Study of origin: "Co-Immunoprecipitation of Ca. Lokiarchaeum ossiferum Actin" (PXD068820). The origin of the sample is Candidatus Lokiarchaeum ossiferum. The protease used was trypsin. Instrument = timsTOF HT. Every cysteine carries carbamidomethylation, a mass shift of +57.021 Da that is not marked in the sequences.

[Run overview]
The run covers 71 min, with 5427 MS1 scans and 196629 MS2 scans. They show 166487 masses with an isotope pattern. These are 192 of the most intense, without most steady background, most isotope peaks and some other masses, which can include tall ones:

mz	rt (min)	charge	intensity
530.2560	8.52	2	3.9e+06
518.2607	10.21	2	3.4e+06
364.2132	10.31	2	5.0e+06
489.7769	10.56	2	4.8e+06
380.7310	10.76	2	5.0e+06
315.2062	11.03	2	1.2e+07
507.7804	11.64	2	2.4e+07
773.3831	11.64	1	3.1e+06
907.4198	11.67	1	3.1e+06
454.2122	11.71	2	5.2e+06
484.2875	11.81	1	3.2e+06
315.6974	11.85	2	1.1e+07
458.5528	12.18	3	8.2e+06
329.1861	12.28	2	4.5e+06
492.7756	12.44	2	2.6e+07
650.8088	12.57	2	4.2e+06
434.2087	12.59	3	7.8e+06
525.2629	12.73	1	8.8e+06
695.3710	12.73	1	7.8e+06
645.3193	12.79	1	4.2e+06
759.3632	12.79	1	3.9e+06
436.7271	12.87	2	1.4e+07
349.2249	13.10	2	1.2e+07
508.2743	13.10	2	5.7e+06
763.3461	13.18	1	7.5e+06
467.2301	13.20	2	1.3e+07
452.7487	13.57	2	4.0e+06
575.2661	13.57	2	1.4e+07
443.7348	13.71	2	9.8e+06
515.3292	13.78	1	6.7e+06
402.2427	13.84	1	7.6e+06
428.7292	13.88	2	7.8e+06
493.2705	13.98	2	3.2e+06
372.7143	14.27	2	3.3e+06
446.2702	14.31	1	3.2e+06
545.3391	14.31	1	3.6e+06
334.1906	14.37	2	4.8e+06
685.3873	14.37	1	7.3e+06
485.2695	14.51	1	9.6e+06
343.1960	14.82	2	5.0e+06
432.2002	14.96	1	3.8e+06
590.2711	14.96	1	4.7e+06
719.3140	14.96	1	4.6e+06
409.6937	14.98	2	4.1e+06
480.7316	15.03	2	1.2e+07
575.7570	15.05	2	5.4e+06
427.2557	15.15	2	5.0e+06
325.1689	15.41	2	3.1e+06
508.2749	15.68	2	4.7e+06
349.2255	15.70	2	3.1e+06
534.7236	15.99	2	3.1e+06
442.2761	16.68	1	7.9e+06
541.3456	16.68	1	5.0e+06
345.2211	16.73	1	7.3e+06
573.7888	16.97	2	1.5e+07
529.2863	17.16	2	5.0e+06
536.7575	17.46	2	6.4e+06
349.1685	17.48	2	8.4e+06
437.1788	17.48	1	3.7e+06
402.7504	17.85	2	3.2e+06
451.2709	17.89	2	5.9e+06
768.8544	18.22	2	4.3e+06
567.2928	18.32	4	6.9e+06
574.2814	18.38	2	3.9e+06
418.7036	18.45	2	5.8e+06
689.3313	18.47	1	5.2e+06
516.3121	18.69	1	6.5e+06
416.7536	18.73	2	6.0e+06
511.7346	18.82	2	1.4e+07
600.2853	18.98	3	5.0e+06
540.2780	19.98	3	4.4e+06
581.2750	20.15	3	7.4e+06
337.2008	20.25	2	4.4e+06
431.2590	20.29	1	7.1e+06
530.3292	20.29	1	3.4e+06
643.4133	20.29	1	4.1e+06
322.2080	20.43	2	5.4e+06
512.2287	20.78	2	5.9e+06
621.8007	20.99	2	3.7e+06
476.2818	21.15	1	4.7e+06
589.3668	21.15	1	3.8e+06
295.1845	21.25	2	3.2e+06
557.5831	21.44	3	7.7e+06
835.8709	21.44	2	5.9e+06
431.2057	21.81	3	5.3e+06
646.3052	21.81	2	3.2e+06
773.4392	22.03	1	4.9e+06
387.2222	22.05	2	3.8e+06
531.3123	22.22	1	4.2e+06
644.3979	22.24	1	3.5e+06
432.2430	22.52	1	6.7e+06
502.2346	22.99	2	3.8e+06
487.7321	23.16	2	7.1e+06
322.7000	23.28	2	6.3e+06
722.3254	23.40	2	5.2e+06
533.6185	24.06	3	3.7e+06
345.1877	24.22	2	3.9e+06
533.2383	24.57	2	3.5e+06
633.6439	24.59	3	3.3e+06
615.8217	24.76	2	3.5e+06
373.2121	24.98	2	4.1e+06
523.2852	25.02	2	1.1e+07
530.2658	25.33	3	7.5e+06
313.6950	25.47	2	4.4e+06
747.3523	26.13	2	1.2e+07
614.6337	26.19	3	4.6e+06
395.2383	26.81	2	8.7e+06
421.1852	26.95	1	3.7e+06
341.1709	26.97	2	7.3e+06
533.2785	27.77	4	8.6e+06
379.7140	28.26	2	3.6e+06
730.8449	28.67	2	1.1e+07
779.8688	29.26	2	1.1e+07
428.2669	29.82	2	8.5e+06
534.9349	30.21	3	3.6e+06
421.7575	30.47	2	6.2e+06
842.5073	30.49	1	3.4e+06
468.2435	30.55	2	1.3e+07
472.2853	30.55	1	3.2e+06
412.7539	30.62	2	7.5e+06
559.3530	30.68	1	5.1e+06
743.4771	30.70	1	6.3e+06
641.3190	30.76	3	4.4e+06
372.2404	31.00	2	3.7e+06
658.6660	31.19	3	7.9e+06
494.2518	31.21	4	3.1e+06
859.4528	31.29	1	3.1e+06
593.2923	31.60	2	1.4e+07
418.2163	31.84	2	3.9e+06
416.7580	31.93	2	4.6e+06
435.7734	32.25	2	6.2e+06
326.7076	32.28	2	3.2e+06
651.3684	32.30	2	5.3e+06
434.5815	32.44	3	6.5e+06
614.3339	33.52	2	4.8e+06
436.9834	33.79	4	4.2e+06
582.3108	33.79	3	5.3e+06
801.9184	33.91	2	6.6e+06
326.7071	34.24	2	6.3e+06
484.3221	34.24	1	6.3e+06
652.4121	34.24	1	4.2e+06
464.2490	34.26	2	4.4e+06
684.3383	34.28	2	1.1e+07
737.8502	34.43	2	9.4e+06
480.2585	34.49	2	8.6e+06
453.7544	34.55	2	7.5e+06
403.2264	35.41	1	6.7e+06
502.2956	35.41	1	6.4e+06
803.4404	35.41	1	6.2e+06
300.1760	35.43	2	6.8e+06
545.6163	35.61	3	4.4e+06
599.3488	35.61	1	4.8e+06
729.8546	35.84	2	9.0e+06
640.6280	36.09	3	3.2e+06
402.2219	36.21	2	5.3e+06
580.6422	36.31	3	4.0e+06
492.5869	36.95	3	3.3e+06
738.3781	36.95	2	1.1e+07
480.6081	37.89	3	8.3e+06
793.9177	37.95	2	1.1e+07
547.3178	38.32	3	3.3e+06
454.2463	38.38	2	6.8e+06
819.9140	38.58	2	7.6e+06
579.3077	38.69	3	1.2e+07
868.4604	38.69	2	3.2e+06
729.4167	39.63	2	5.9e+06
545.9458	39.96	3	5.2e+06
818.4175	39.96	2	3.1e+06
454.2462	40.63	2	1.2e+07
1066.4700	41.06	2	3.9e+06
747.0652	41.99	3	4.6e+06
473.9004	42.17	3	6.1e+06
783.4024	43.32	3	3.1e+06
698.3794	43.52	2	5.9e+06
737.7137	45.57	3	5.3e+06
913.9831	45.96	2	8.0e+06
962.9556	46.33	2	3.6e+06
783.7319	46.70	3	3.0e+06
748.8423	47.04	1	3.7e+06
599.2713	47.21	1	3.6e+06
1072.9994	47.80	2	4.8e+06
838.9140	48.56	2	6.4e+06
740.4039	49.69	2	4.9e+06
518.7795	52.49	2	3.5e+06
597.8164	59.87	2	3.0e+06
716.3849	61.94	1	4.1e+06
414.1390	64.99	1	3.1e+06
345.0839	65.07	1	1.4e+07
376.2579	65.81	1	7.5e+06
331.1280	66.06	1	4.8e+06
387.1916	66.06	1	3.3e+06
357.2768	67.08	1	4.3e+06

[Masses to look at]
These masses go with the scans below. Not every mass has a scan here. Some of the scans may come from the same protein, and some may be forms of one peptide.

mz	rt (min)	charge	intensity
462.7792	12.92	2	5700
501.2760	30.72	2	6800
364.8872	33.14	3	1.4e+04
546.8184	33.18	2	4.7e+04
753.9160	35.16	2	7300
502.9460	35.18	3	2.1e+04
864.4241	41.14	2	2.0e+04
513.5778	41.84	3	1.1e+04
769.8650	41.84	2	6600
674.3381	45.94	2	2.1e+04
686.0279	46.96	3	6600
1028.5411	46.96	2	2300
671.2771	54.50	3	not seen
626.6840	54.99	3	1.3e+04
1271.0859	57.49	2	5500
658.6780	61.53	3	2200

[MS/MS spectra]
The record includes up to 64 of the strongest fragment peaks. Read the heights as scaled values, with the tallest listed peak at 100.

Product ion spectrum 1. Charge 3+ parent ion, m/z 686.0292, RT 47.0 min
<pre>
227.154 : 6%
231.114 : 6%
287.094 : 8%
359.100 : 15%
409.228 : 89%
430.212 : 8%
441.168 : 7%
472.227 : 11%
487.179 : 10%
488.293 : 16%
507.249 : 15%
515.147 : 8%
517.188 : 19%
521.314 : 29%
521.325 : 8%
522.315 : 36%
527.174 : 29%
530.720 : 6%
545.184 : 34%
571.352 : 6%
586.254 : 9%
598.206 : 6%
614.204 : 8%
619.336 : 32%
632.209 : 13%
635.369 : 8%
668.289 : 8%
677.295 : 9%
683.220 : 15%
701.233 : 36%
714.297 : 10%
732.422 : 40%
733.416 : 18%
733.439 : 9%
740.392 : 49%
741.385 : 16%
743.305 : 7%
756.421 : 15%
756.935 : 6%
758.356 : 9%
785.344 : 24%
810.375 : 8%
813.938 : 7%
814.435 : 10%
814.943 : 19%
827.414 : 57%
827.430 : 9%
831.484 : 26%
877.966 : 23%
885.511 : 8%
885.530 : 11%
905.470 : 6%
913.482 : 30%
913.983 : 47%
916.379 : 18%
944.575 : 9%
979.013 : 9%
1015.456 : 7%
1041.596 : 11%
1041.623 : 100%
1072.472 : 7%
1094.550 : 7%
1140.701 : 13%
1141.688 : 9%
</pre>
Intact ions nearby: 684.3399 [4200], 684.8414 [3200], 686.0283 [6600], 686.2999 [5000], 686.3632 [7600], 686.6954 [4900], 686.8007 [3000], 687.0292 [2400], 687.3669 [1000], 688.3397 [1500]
Hits:
  VMAGADGNAEVPLVLMANKR [99%]
Assigned peaks: {"b2": 231.114, "b5": 430.212, "y4": 488.293, "y9++": 521.314, "y5": 619.336, "y11++": 635.369, "y6": 732.422, "y14++": 756.421, "y15++": 813.938, "y15++ 13C": 814.435, "y15++ 13C2": 814.943, "y7": 831.484, "y17++": 877.966, "y18++": 913.482, "y18++ 13C": 913.983, "b10": 916.379, "y8": 944.575, "y19++": 979.013, "b11": 1015.456, "y9": 1041.623, "y10": 1140.701}

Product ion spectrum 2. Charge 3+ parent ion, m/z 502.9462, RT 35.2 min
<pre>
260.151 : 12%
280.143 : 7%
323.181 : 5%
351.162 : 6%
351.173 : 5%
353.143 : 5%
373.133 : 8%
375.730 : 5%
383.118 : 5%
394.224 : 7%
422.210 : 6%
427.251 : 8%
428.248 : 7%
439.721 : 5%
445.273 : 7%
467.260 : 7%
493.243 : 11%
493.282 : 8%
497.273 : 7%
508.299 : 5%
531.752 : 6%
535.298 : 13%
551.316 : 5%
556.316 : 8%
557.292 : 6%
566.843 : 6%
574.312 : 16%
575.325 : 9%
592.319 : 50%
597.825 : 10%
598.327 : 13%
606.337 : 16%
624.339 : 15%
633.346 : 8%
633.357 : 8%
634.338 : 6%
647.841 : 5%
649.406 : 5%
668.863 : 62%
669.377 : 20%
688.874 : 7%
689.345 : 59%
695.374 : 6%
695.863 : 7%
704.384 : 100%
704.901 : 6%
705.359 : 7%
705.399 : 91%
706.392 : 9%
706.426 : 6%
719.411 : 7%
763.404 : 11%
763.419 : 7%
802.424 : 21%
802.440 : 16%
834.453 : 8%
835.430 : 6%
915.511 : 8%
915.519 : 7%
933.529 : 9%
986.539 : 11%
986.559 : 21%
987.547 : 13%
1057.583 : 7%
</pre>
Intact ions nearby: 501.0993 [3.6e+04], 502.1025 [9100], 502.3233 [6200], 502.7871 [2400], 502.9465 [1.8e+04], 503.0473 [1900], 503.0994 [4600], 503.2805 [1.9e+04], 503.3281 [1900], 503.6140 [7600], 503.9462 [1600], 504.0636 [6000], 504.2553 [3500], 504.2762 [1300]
Hits:
  VAAAHAAILDEQGKL [99%]
Assigned peaks: {"int AAAH": 351.173, "int DEQ": 373.133, "y4-NH3": 428.248, "y4": 445.273, "b10++": 467.260, "prec-NH3+++": 497.273, "y5-H2O": 556.316, "y5-NH3": 557.292, "y5": 574.312, "b7": 592.319, "y11++": 597.825, "y11++ 13C": 598.327, "y12-H2O++": 624.339, "y12++": 633.346, "y13++": 668.863, "y6": 689.345, "y14-H2O++": 695.374, "y14-NH3++": 695.863, "y14++": 704.384, "b8": 705.399, "y7": 802.424, "y8": 915.511, "b10": 933.529, "y9": 986.559, "y10": 1057.583}

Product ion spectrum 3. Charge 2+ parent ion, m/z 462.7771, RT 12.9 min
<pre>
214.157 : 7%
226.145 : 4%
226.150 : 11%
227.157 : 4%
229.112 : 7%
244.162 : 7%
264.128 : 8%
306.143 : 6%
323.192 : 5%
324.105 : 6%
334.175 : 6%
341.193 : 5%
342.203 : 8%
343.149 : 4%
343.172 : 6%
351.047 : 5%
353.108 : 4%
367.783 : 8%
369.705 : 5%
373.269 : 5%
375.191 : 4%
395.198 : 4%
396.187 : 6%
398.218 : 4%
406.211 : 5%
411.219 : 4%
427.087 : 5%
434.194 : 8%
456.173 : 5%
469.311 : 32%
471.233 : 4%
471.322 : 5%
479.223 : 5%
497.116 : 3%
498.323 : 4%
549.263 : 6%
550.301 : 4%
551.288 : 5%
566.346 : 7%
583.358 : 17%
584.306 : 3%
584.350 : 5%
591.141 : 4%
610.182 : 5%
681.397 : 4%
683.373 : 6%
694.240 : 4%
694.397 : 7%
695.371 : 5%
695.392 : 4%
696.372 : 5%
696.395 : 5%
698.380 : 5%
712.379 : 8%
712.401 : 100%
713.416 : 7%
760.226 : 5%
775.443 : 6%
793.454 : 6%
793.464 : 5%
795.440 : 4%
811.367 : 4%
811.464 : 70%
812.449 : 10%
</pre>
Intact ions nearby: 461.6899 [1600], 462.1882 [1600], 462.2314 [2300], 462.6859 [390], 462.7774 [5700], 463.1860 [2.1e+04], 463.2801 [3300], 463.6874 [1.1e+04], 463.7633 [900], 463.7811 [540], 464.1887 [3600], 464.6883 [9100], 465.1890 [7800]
Hits:
  IVENPKPK [99%]
Assigned peaks: {"y2": 244.162, "b3": 342.203, "y4": 469.311, "y5": 583.358, "b6": 681.397, "y6-H2O": 694.397, "y6-NH3": 695.371, "y6": 712.401, "y7-H2O": 793.454, "y7": 811.464}

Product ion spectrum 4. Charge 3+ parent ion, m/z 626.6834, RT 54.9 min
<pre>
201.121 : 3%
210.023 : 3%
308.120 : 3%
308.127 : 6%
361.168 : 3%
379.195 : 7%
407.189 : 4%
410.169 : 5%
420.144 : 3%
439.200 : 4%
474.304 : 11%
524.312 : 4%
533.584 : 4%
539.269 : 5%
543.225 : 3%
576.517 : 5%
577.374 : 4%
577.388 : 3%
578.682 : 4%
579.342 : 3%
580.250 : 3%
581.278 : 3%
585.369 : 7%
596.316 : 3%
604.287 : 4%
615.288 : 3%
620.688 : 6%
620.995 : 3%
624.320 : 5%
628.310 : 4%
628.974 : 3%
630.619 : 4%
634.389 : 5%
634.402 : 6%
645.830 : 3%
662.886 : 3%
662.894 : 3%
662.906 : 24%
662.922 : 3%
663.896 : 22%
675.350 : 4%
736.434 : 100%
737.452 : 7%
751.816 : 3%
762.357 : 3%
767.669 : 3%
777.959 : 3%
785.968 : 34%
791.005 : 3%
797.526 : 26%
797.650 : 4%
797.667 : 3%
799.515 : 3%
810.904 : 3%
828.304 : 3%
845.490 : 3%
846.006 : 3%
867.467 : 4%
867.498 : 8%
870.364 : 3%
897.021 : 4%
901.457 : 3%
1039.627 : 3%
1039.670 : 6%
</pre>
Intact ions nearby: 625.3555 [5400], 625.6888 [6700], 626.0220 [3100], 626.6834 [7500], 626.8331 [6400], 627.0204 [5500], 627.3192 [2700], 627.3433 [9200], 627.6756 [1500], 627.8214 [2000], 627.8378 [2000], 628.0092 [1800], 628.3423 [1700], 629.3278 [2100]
Hits:
  SGYVFGDINKPLLLSVR [99%]
Assigned peaks: {"b3": 308.127, "a4": 379.195, "b4": 407.189, "y4": 474.304, "y14+++": 524.312, "b11-NH3++": 581.278, "prec-H2O+++": 620.688, "y11++": 634.389, "y12++": 662.906, "y13++": 736.434, "y14++": 785.968, "y7": 797.526, "y15++": 867.498, "y9": 1039.670}

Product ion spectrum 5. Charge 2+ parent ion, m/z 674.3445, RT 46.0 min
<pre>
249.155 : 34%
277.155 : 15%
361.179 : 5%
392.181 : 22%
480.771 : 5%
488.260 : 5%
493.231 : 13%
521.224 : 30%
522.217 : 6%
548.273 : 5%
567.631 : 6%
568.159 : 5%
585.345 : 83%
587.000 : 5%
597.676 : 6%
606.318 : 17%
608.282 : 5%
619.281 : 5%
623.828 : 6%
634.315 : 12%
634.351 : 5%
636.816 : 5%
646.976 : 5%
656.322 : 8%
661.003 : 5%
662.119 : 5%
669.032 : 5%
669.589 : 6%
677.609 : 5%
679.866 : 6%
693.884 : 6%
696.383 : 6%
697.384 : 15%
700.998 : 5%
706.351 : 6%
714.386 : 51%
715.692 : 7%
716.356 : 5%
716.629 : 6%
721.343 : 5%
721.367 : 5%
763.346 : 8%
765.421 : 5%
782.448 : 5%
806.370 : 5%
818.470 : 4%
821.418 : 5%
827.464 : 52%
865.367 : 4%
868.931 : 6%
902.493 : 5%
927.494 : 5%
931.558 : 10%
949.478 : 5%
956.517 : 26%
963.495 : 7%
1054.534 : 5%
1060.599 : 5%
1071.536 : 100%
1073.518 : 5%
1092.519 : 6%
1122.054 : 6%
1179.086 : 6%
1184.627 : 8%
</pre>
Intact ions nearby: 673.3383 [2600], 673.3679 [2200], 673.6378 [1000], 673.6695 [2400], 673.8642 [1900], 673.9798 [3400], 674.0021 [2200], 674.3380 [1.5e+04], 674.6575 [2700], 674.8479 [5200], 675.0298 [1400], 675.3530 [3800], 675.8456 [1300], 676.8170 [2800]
Hits:
  YIDEIEPPIMK [99%]
Assigned peaks: {"a2": 249.155, "b2": 277.155, "b3": 392.181, "a4": 493.231, "b4": 521.224, "y5": 585.345, "a5": 606.318, "b5": 634.315, "y6-H2O": 696.383, "y6": 714.386, "b6": 763.346, "y7": 827.464, "y8": 956.517, "y9": 1071.536, "y10": 1184.627}

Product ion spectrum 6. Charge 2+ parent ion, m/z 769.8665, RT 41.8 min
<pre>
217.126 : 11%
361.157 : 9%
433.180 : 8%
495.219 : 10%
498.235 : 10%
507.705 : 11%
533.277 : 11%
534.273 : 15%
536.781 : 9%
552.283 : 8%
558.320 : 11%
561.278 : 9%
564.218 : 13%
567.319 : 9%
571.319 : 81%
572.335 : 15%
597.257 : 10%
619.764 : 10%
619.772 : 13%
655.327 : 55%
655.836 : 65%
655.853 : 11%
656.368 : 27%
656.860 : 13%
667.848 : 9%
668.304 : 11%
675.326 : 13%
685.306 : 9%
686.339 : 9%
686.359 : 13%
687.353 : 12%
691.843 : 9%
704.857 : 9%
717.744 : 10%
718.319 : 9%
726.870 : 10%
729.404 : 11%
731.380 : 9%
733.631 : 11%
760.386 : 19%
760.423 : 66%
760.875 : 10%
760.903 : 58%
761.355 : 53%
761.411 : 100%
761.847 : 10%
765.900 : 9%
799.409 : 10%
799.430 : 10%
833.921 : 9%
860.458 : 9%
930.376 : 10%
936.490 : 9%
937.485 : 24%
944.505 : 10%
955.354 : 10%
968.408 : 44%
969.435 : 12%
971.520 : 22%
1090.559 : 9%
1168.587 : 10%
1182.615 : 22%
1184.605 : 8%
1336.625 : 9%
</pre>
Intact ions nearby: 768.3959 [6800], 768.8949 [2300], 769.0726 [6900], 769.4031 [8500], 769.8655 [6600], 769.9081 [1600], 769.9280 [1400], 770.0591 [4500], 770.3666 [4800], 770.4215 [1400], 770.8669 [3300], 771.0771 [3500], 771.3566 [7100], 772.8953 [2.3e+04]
Hits:
  DNPFEHLDPNGVGK [99%]
Assigned peaks: {"int EHLD": 495.219, "y10++": 533.277, "y6": 571.319, "y12++": 655.327, "b12++": 668.304, "y7": 686.339, "prec-NH3++": 761.355, "y8": 799.430, "y9": 936.490, "b8": 968.408}

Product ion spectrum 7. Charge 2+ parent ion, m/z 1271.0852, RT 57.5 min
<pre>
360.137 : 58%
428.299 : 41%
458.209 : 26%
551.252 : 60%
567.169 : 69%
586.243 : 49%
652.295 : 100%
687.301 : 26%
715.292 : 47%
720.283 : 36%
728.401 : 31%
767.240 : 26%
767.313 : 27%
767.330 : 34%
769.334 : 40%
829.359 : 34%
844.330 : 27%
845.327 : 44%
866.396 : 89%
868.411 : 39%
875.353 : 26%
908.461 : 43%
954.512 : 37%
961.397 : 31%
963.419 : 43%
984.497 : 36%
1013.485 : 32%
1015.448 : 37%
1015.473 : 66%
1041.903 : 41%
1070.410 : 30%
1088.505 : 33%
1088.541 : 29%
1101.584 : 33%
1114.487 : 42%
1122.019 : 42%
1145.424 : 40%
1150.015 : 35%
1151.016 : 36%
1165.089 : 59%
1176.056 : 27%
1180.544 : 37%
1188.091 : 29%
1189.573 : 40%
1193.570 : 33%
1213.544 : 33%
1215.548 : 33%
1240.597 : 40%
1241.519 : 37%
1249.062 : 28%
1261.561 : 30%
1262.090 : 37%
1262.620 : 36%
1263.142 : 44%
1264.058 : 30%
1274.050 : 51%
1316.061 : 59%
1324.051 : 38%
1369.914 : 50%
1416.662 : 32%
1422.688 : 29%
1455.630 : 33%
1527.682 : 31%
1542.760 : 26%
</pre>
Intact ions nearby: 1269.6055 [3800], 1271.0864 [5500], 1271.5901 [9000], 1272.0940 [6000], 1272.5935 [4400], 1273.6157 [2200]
Hits:
  IENNDEIEGWNITFVDTGMESK [90%]
Assigned peaks: {"y5": 551.252, "b5": 586.243, "y6": 652.295, "a6": 687.301, "b6": 715.292, "y7": 767.330, "y8": 866.396, "y20++": 1150.015, "prec-H2O++": 1262.090}

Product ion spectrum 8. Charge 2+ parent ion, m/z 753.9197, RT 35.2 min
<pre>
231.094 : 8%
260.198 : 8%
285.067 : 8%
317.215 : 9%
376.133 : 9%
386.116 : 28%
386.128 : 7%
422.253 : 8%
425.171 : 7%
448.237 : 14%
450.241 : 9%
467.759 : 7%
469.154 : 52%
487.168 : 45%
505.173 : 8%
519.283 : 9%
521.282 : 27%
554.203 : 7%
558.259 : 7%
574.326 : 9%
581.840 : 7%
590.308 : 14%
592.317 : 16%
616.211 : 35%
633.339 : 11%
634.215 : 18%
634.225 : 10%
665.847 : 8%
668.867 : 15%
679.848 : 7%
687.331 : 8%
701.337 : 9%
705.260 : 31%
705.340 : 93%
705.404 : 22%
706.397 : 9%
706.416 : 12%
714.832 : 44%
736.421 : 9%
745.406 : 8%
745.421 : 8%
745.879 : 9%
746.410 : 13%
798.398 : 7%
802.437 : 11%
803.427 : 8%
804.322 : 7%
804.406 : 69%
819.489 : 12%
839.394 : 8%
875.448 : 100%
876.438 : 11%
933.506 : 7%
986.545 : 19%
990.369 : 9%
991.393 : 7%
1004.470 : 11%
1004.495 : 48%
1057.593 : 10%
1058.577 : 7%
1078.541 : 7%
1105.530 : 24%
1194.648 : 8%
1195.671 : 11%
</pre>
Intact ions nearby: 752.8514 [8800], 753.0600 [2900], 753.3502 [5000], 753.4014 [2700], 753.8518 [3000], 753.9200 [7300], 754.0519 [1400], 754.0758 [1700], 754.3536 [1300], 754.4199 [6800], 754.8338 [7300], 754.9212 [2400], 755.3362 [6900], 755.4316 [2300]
The same neutral mass as scan 2, at another charge and at about the same time. Recurring here: that scan's b7, b8, y5, y7, y9, y10, y12++ and y13++.
Hits:
  VAAAHAAILDEQGKL [99%]
Assigned peaks: {"y2": 260.198, "y3": 317.215, "a5": 422.253, "b5": 450.241, "b6": 521.282, "y5": 574.326, "b7": 592.317, "y12++": 633.339, "y13++": 668.867, "b14-NH3++": 679.848, "b8": 705.404, "prec-NH3++": 745.406, "y7": 802.437, "b10": 933.506, "y9": 986.545, "y10": 1057.593, "y11": 1194.648}

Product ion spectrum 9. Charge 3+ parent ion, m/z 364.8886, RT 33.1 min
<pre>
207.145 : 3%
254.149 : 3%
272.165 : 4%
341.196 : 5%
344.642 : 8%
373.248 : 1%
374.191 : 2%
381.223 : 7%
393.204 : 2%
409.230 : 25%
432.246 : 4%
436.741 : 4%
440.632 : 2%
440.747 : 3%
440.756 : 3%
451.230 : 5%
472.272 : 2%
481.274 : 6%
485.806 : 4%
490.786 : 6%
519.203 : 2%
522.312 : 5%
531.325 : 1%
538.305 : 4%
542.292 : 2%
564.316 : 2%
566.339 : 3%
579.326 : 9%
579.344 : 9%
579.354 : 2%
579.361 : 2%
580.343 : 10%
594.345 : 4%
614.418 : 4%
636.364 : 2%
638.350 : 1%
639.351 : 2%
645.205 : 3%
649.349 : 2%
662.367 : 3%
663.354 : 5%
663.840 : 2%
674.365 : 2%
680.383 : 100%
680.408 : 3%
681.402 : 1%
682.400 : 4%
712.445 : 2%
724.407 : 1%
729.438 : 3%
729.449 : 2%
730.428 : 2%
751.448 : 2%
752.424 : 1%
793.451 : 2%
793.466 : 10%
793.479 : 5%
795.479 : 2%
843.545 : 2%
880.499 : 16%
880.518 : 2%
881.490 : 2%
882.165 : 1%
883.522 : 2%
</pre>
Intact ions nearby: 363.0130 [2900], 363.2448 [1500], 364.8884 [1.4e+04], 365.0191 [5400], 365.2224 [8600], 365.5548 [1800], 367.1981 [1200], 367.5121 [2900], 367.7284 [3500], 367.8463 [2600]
Hits:
  IVSITGLHPR [99%]
Assigned peaks: {"y3": 409.230, "y8-NH3++": 432.246, "y8++": 440.756, "y4": 522.312, "y5": 579.344, "y6-H2O": 662.367, "y6-NH3": 663.354, "y6": 680.383, "y7": 793.466, "y8": 880.499}

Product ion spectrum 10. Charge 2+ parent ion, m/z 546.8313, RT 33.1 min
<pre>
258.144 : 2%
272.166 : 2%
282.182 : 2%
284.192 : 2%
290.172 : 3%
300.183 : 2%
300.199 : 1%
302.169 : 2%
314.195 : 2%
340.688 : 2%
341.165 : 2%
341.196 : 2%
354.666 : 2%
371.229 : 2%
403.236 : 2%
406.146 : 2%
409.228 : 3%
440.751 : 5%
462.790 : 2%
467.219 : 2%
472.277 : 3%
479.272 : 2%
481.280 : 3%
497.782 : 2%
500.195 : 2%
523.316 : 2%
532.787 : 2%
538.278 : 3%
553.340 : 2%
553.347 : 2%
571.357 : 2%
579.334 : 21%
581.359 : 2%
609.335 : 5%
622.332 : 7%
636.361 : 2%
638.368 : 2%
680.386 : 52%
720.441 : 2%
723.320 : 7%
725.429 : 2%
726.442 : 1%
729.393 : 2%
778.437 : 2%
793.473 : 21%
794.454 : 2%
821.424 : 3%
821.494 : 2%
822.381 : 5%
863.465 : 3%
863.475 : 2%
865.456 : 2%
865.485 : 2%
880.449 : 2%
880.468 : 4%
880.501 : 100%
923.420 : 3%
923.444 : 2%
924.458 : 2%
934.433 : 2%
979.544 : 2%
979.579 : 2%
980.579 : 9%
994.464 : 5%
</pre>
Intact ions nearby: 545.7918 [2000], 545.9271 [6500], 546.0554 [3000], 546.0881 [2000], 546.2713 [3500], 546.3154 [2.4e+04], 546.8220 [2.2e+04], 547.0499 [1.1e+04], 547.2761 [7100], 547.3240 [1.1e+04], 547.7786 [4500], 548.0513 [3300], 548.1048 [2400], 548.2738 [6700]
The same neutral mass as scan 9, in a different charge state and at about the same time. Recurring here: that scan's y3, y5, y6, y7, y8 and y8++.
Hits:
  IVSITGLHPR [99%]
Assigned peaks: {"y2": 272.166, "b3-H2O": 282.182, "y5++": 290.172, "int SIT": 302.169, "y3": 409.228, "y8++": 440.751, "y9-H2O++": 481.280, "b6-H2O": 553.340, "y5": 579.334, "y6": 680.386, "y7": 793.473, "b8": 821.494, "y8-NH3": 863.475, "y8": 880.501, "y9": 979.579}

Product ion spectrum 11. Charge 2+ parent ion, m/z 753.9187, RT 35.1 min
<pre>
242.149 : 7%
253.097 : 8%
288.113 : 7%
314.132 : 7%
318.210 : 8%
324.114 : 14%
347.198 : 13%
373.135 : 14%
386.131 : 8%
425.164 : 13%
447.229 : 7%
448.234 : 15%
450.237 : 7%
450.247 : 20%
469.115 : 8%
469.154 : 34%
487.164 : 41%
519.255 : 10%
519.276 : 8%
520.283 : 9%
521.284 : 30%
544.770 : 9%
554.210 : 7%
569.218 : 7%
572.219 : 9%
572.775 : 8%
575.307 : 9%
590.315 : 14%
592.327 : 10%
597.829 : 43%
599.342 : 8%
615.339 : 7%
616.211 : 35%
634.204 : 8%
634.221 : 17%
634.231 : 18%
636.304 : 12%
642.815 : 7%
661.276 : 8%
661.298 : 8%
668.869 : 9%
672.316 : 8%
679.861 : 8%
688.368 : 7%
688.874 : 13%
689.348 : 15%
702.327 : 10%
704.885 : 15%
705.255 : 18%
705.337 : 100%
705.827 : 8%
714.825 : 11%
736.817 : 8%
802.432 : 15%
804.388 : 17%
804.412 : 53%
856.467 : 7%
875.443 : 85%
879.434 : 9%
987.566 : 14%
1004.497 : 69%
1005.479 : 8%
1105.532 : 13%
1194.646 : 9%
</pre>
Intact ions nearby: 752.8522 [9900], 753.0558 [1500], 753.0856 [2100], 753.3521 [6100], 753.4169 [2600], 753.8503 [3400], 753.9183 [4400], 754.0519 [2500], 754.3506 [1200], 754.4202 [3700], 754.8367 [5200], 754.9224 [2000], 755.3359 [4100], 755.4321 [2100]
Same precursor as scan 8 and at about the same time. Recurring here: scan 8's b5, b6, b7, y7, y11 and y13++.
Hits:
  VAAAHAAILDEQGKL [99%]
Assigned peaks: {"b3": 242.149, "b5": 450.247, "b6": 521.284, "b7": 592.327, "y11++": 597.829, "y13++": 668.869, "y6-NH3": 672.316, "b14-NH3++": 679.861, "b14++": 688.368, "y6": 689.348, "y7": 802.432, "y11": 1194.646}

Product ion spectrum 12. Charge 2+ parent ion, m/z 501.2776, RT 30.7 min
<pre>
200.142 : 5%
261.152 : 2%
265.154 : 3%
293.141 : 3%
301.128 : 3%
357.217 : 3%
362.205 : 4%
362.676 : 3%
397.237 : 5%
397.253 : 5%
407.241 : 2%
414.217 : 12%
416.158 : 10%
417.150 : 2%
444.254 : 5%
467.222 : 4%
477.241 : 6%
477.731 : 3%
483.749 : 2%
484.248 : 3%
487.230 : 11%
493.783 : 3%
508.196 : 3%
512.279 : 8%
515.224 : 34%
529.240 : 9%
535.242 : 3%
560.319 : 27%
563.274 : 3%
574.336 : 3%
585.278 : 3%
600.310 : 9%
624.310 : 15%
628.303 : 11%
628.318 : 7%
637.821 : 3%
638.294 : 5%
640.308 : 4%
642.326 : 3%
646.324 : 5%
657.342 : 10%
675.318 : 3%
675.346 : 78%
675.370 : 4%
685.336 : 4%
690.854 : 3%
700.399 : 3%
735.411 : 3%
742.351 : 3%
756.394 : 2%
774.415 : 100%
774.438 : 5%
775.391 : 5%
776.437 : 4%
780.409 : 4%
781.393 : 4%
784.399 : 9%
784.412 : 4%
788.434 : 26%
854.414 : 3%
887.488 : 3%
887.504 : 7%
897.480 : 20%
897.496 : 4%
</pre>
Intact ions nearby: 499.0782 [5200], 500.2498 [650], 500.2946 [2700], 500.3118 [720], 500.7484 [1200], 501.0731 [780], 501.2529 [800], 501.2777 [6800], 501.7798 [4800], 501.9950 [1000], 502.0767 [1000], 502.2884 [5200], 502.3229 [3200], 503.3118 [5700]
Hits:
  NLVDYHLK [99%]
Assigned peaks: {"a2": 200.142, "int YH": 301.128, "b6-H2O++": 362.676, "y3": 397.253, "int YHL": 414.217, "int DYH": 416.158, "y7++": 444.254, "int VDYH": 515.224, "int DYHL": 529.240, "y4": 560.319, "y5-H2O": 657.342, "y5": 675.346, "b6": 742.351, "y6": 774.415, "y7": 887.504}

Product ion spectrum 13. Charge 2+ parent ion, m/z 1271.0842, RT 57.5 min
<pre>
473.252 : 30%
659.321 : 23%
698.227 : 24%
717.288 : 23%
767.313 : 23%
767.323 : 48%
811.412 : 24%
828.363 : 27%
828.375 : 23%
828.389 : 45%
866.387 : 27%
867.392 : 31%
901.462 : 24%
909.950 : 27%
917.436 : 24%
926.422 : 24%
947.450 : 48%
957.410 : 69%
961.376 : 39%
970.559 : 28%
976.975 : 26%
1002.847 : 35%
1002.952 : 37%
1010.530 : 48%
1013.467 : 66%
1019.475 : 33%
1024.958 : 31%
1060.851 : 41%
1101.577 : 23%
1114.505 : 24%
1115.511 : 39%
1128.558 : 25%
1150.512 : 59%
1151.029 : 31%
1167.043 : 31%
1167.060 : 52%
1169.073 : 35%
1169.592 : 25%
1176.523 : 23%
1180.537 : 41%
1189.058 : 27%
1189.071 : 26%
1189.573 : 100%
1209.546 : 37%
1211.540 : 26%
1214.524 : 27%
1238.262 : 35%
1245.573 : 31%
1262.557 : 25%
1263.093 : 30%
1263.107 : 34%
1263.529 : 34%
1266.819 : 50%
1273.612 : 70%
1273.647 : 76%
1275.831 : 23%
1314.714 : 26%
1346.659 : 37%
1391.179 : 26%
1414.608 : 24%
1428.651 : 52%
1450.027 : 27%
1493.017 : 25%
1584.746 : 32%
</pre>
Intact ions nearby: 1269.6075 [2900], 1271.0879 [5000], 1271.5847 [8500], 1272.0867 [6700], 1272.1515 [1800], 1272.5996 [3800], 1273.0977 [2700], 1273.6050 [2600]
Hits:
  IENNDEIEGWNITFVDTGMESK [90%]
Assigned peaks: {"y7": 767.323, "b7": 828.375, "y8": 866.387, "b8": 957.410, "y9": 1013.467, "y10": 1114.505, "y21++": 1214.524, "prec-NH3++": 1262.557, "y14": 1584.746}

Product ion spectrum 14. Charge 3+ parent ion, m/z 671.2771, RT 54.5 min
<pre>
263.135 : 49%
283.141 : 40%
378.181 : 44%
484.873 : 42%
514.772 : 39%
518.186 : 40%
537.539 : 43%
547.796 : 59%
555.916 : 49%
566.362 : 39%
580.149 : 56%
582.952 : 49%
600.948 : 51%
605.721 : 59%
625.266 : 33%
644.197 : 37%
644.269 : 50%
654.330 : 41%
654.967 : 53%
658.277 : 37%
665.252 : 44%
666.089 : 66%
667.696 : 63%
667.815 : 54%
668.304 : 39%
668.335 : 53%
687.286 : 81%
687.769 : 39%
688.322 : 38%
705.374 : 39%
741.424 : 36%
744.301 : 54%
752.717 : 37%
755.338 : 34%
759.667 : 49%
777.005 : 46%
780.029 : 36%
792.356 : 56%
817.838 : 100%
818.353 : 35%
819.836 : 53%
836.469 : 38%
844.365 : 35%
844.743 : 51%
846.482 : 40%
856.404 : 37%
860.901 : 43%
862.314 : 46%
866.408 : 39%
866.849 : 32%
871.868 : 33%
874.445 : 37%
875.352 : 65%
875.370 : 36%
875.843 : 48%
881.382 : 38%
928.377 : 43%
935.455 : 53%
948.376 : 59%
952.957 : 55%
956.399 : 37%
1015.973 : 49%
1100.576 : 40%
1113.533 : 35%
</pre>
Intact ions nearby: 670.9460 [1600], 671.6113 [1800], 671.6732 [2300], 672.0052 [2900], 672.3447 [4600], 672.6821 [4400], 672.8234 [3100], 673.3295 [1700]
Hits:
  VYN(deam)FDGFWHCMDTYR [55%]
Assigned peaks: {"y9++": 658.277, "y11++": 744.301, "y12++": 817.838, "b7": 844.365, "y13++": 875.352, "y14-NH3++": 948.376}

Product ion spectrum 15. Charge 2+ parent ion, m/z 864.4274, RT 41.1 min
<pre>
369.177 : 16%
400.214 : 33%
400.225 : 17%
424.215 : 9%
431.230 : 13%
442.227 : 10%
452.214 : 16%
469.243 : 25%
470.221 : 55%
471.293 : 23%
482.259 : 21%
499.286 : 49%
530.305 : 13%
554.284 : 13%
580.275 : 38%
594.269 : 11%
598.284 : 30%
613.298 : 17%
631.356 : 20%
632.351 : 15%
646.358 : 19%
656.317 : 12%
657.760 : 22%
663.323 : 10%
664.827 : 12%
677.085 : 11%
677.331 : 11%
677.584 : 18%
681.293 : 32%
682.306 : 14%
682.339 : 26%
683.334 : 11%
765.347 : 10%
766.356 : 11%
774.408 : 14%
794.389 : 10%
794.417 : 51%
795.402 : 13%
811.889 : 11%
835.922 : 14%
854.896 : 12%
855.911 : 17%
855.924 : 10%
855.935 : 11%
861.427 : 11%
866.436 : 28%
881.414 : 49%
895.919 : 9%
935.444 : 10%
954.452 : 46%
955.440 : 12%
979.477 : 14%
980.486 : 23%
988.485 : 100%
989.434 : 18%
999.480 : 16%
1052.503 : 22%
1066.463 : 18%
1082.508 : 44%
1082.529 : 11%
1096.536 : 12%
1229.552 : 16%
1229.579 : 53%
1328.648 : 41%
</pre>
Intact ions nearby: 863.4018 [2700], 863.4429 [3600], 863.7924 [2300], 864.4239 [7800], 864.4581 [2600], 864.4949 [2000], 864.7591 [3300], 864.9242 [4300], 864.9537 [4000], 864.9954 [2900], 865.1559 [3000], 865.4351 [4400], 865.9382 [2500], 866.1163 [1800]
Hits:
  VSNVVFQCYTVAGQR [99%]
Assigned peaks: {"b4": 400.214, "a5": 471.293, "b5-NH3": 482.259, "b5": 499.286, "y5": 530.305, "y6": 631.356, "b6": 646.358, "y11-NH3++": 656.317, "y11++": 664.827, "b7": 774.408, "y7": 794.417, "prec-NH3++": 855.911, "y8": 954.452, "y9": 1082.508, "y10": 1229.579, "y11": 1328.648}

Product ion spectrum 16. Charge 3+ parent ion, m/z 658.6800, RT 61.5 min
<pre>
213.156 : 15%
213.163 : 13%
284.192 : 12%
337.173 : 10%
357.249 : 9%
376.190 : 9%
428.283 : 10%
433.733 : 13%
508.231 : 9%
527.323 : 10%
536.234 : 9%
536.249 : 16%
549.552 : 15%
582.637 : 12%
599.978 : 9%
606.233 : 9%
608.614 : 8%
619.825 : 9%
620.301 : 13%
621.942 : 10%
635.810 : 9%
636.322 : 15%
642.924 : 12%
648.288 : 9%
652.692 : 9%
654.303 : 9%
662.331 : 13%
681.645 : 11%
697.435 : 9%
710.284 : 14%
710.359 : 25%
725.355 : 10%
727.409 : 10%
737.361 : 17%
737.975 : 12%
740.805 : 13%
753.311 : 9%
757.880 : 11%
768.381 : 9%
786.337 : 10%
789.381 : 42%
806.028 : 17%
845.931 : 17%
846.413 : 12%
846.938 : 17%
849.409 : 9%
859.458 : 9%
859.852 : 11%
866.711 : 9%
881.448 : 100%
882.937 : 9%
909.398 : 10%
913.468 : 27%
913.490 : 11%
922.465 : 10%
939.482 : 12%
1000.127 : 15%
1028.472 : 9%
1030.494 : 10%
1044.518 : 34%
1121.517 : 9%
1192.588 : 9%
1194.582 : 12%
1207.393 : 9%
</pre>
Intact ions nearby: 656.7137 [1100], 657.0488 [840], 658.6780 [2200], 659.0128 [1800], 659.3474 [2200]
Hits:
  VLALSALDFMTNSDLVHK [90%]
Assigned peaks: {"b2": 213.163, "b3": 284.192, "int LDF": 376.190, "prec-H2O+++": 652.692, "y12++": 710.359, "y13-NH3++": 737.361, "y14++": 789.381, "y15++": 845.931, "y16++": 881.448, "y8": 913.468, "y9": 1044.518}

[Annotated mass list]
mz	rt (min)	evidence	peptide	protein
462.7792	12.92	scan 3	IVENPKPK	Uncharacterized protein (A0ABY6HQW4)
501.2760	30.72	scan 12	NLVDYHLK	Bifunctional protein GlmU (A0ABY6HZN9)
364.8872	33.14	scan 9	IVSITGLHPR	Bifunctional protein GlmU (A0ABY6HZN9)
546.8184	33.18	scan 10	IVSITGLHPR	Bifunctional protein GlmU (A0ABY6HZN9)
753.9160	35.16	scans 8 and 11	VAAAHAAILDEQGKL	pyruvate, phosphate dikinase (A0ABY6HRP1)
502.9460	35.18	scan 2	VAAAHAAILDEQGKL	pyruvate, phosphate dikinase (A0ABY6HRP1)
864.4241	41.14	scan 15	VSNVVFQCYTVAGQR	Uncharacterized protein (A0ABY6HXQ7)
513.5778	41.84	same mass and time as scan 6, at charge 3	DNPFEHLDPNGVGK	pyruvate, phosphate dikinase (A0ABY6HRP1)
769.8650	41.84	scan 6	DNPFEHLDPNGVGK	pyruvate, phosphate dikinase (A0ABY6HRP1)
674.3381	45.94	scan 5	YIDEIEPPIMK	pyruvate, phosphate dikinase (A0ABY6HRP1)
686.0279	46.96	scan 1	VMAGADGNAEVPLVLMANKR	Uncharacterized protein (A0ABY6HXQ7)
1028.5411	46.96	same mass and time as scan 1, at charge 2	VMAGADGNAEVPLVLMANKR	Uncharacterized protein (A0ABY6HXQ7)
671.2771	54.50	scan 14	VYN(deam)FDGFWHCMDTYR (uncertain)	Bifunctional protein GlmU (A0ABY6HZN9), if the peptide is right
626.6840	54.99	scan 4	SGYVFGDINKPLLLSVR	pyruvate, phosphate dikinase (A0ABY6HRP1)
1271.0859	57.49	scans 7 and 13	IENNDEIEGWNITFVDTGMESK	Bifunctional protein GlmU (A0ABY6HZN9)
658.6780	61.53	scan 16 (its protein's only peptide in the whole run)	VLALSALDFMTNSDLVHK	N-acetyldiaminopimelate deacetylase (A0ABY6HNY9) (rests on one peptide)

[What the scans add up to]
- Scans 1 and 15: 2 peptides of Uncharacterized protein (NEF87_004594, A0ABY6HXQ7). These scans cover residues 63-77 and 122-141 of its 209 residues.
- Scans 2, 4, 5, 6, 8 and 11: 4 peptides of pyruvate, phosphate dikinase (NEF87_001511, A0ABY6HRP1). These scans cover residues 84-100, 802-826 and 880-894 of its 894 residues.
- Scans 7, 9, 10, 12 and 13: 3 peptides of Bifunctional protein GlmU (NEF87_004331, A0ABY6HZN9). These scans cover residues 85-106, 139-146 and 150-159 of its 256 residues. Scan 14 may belong here too.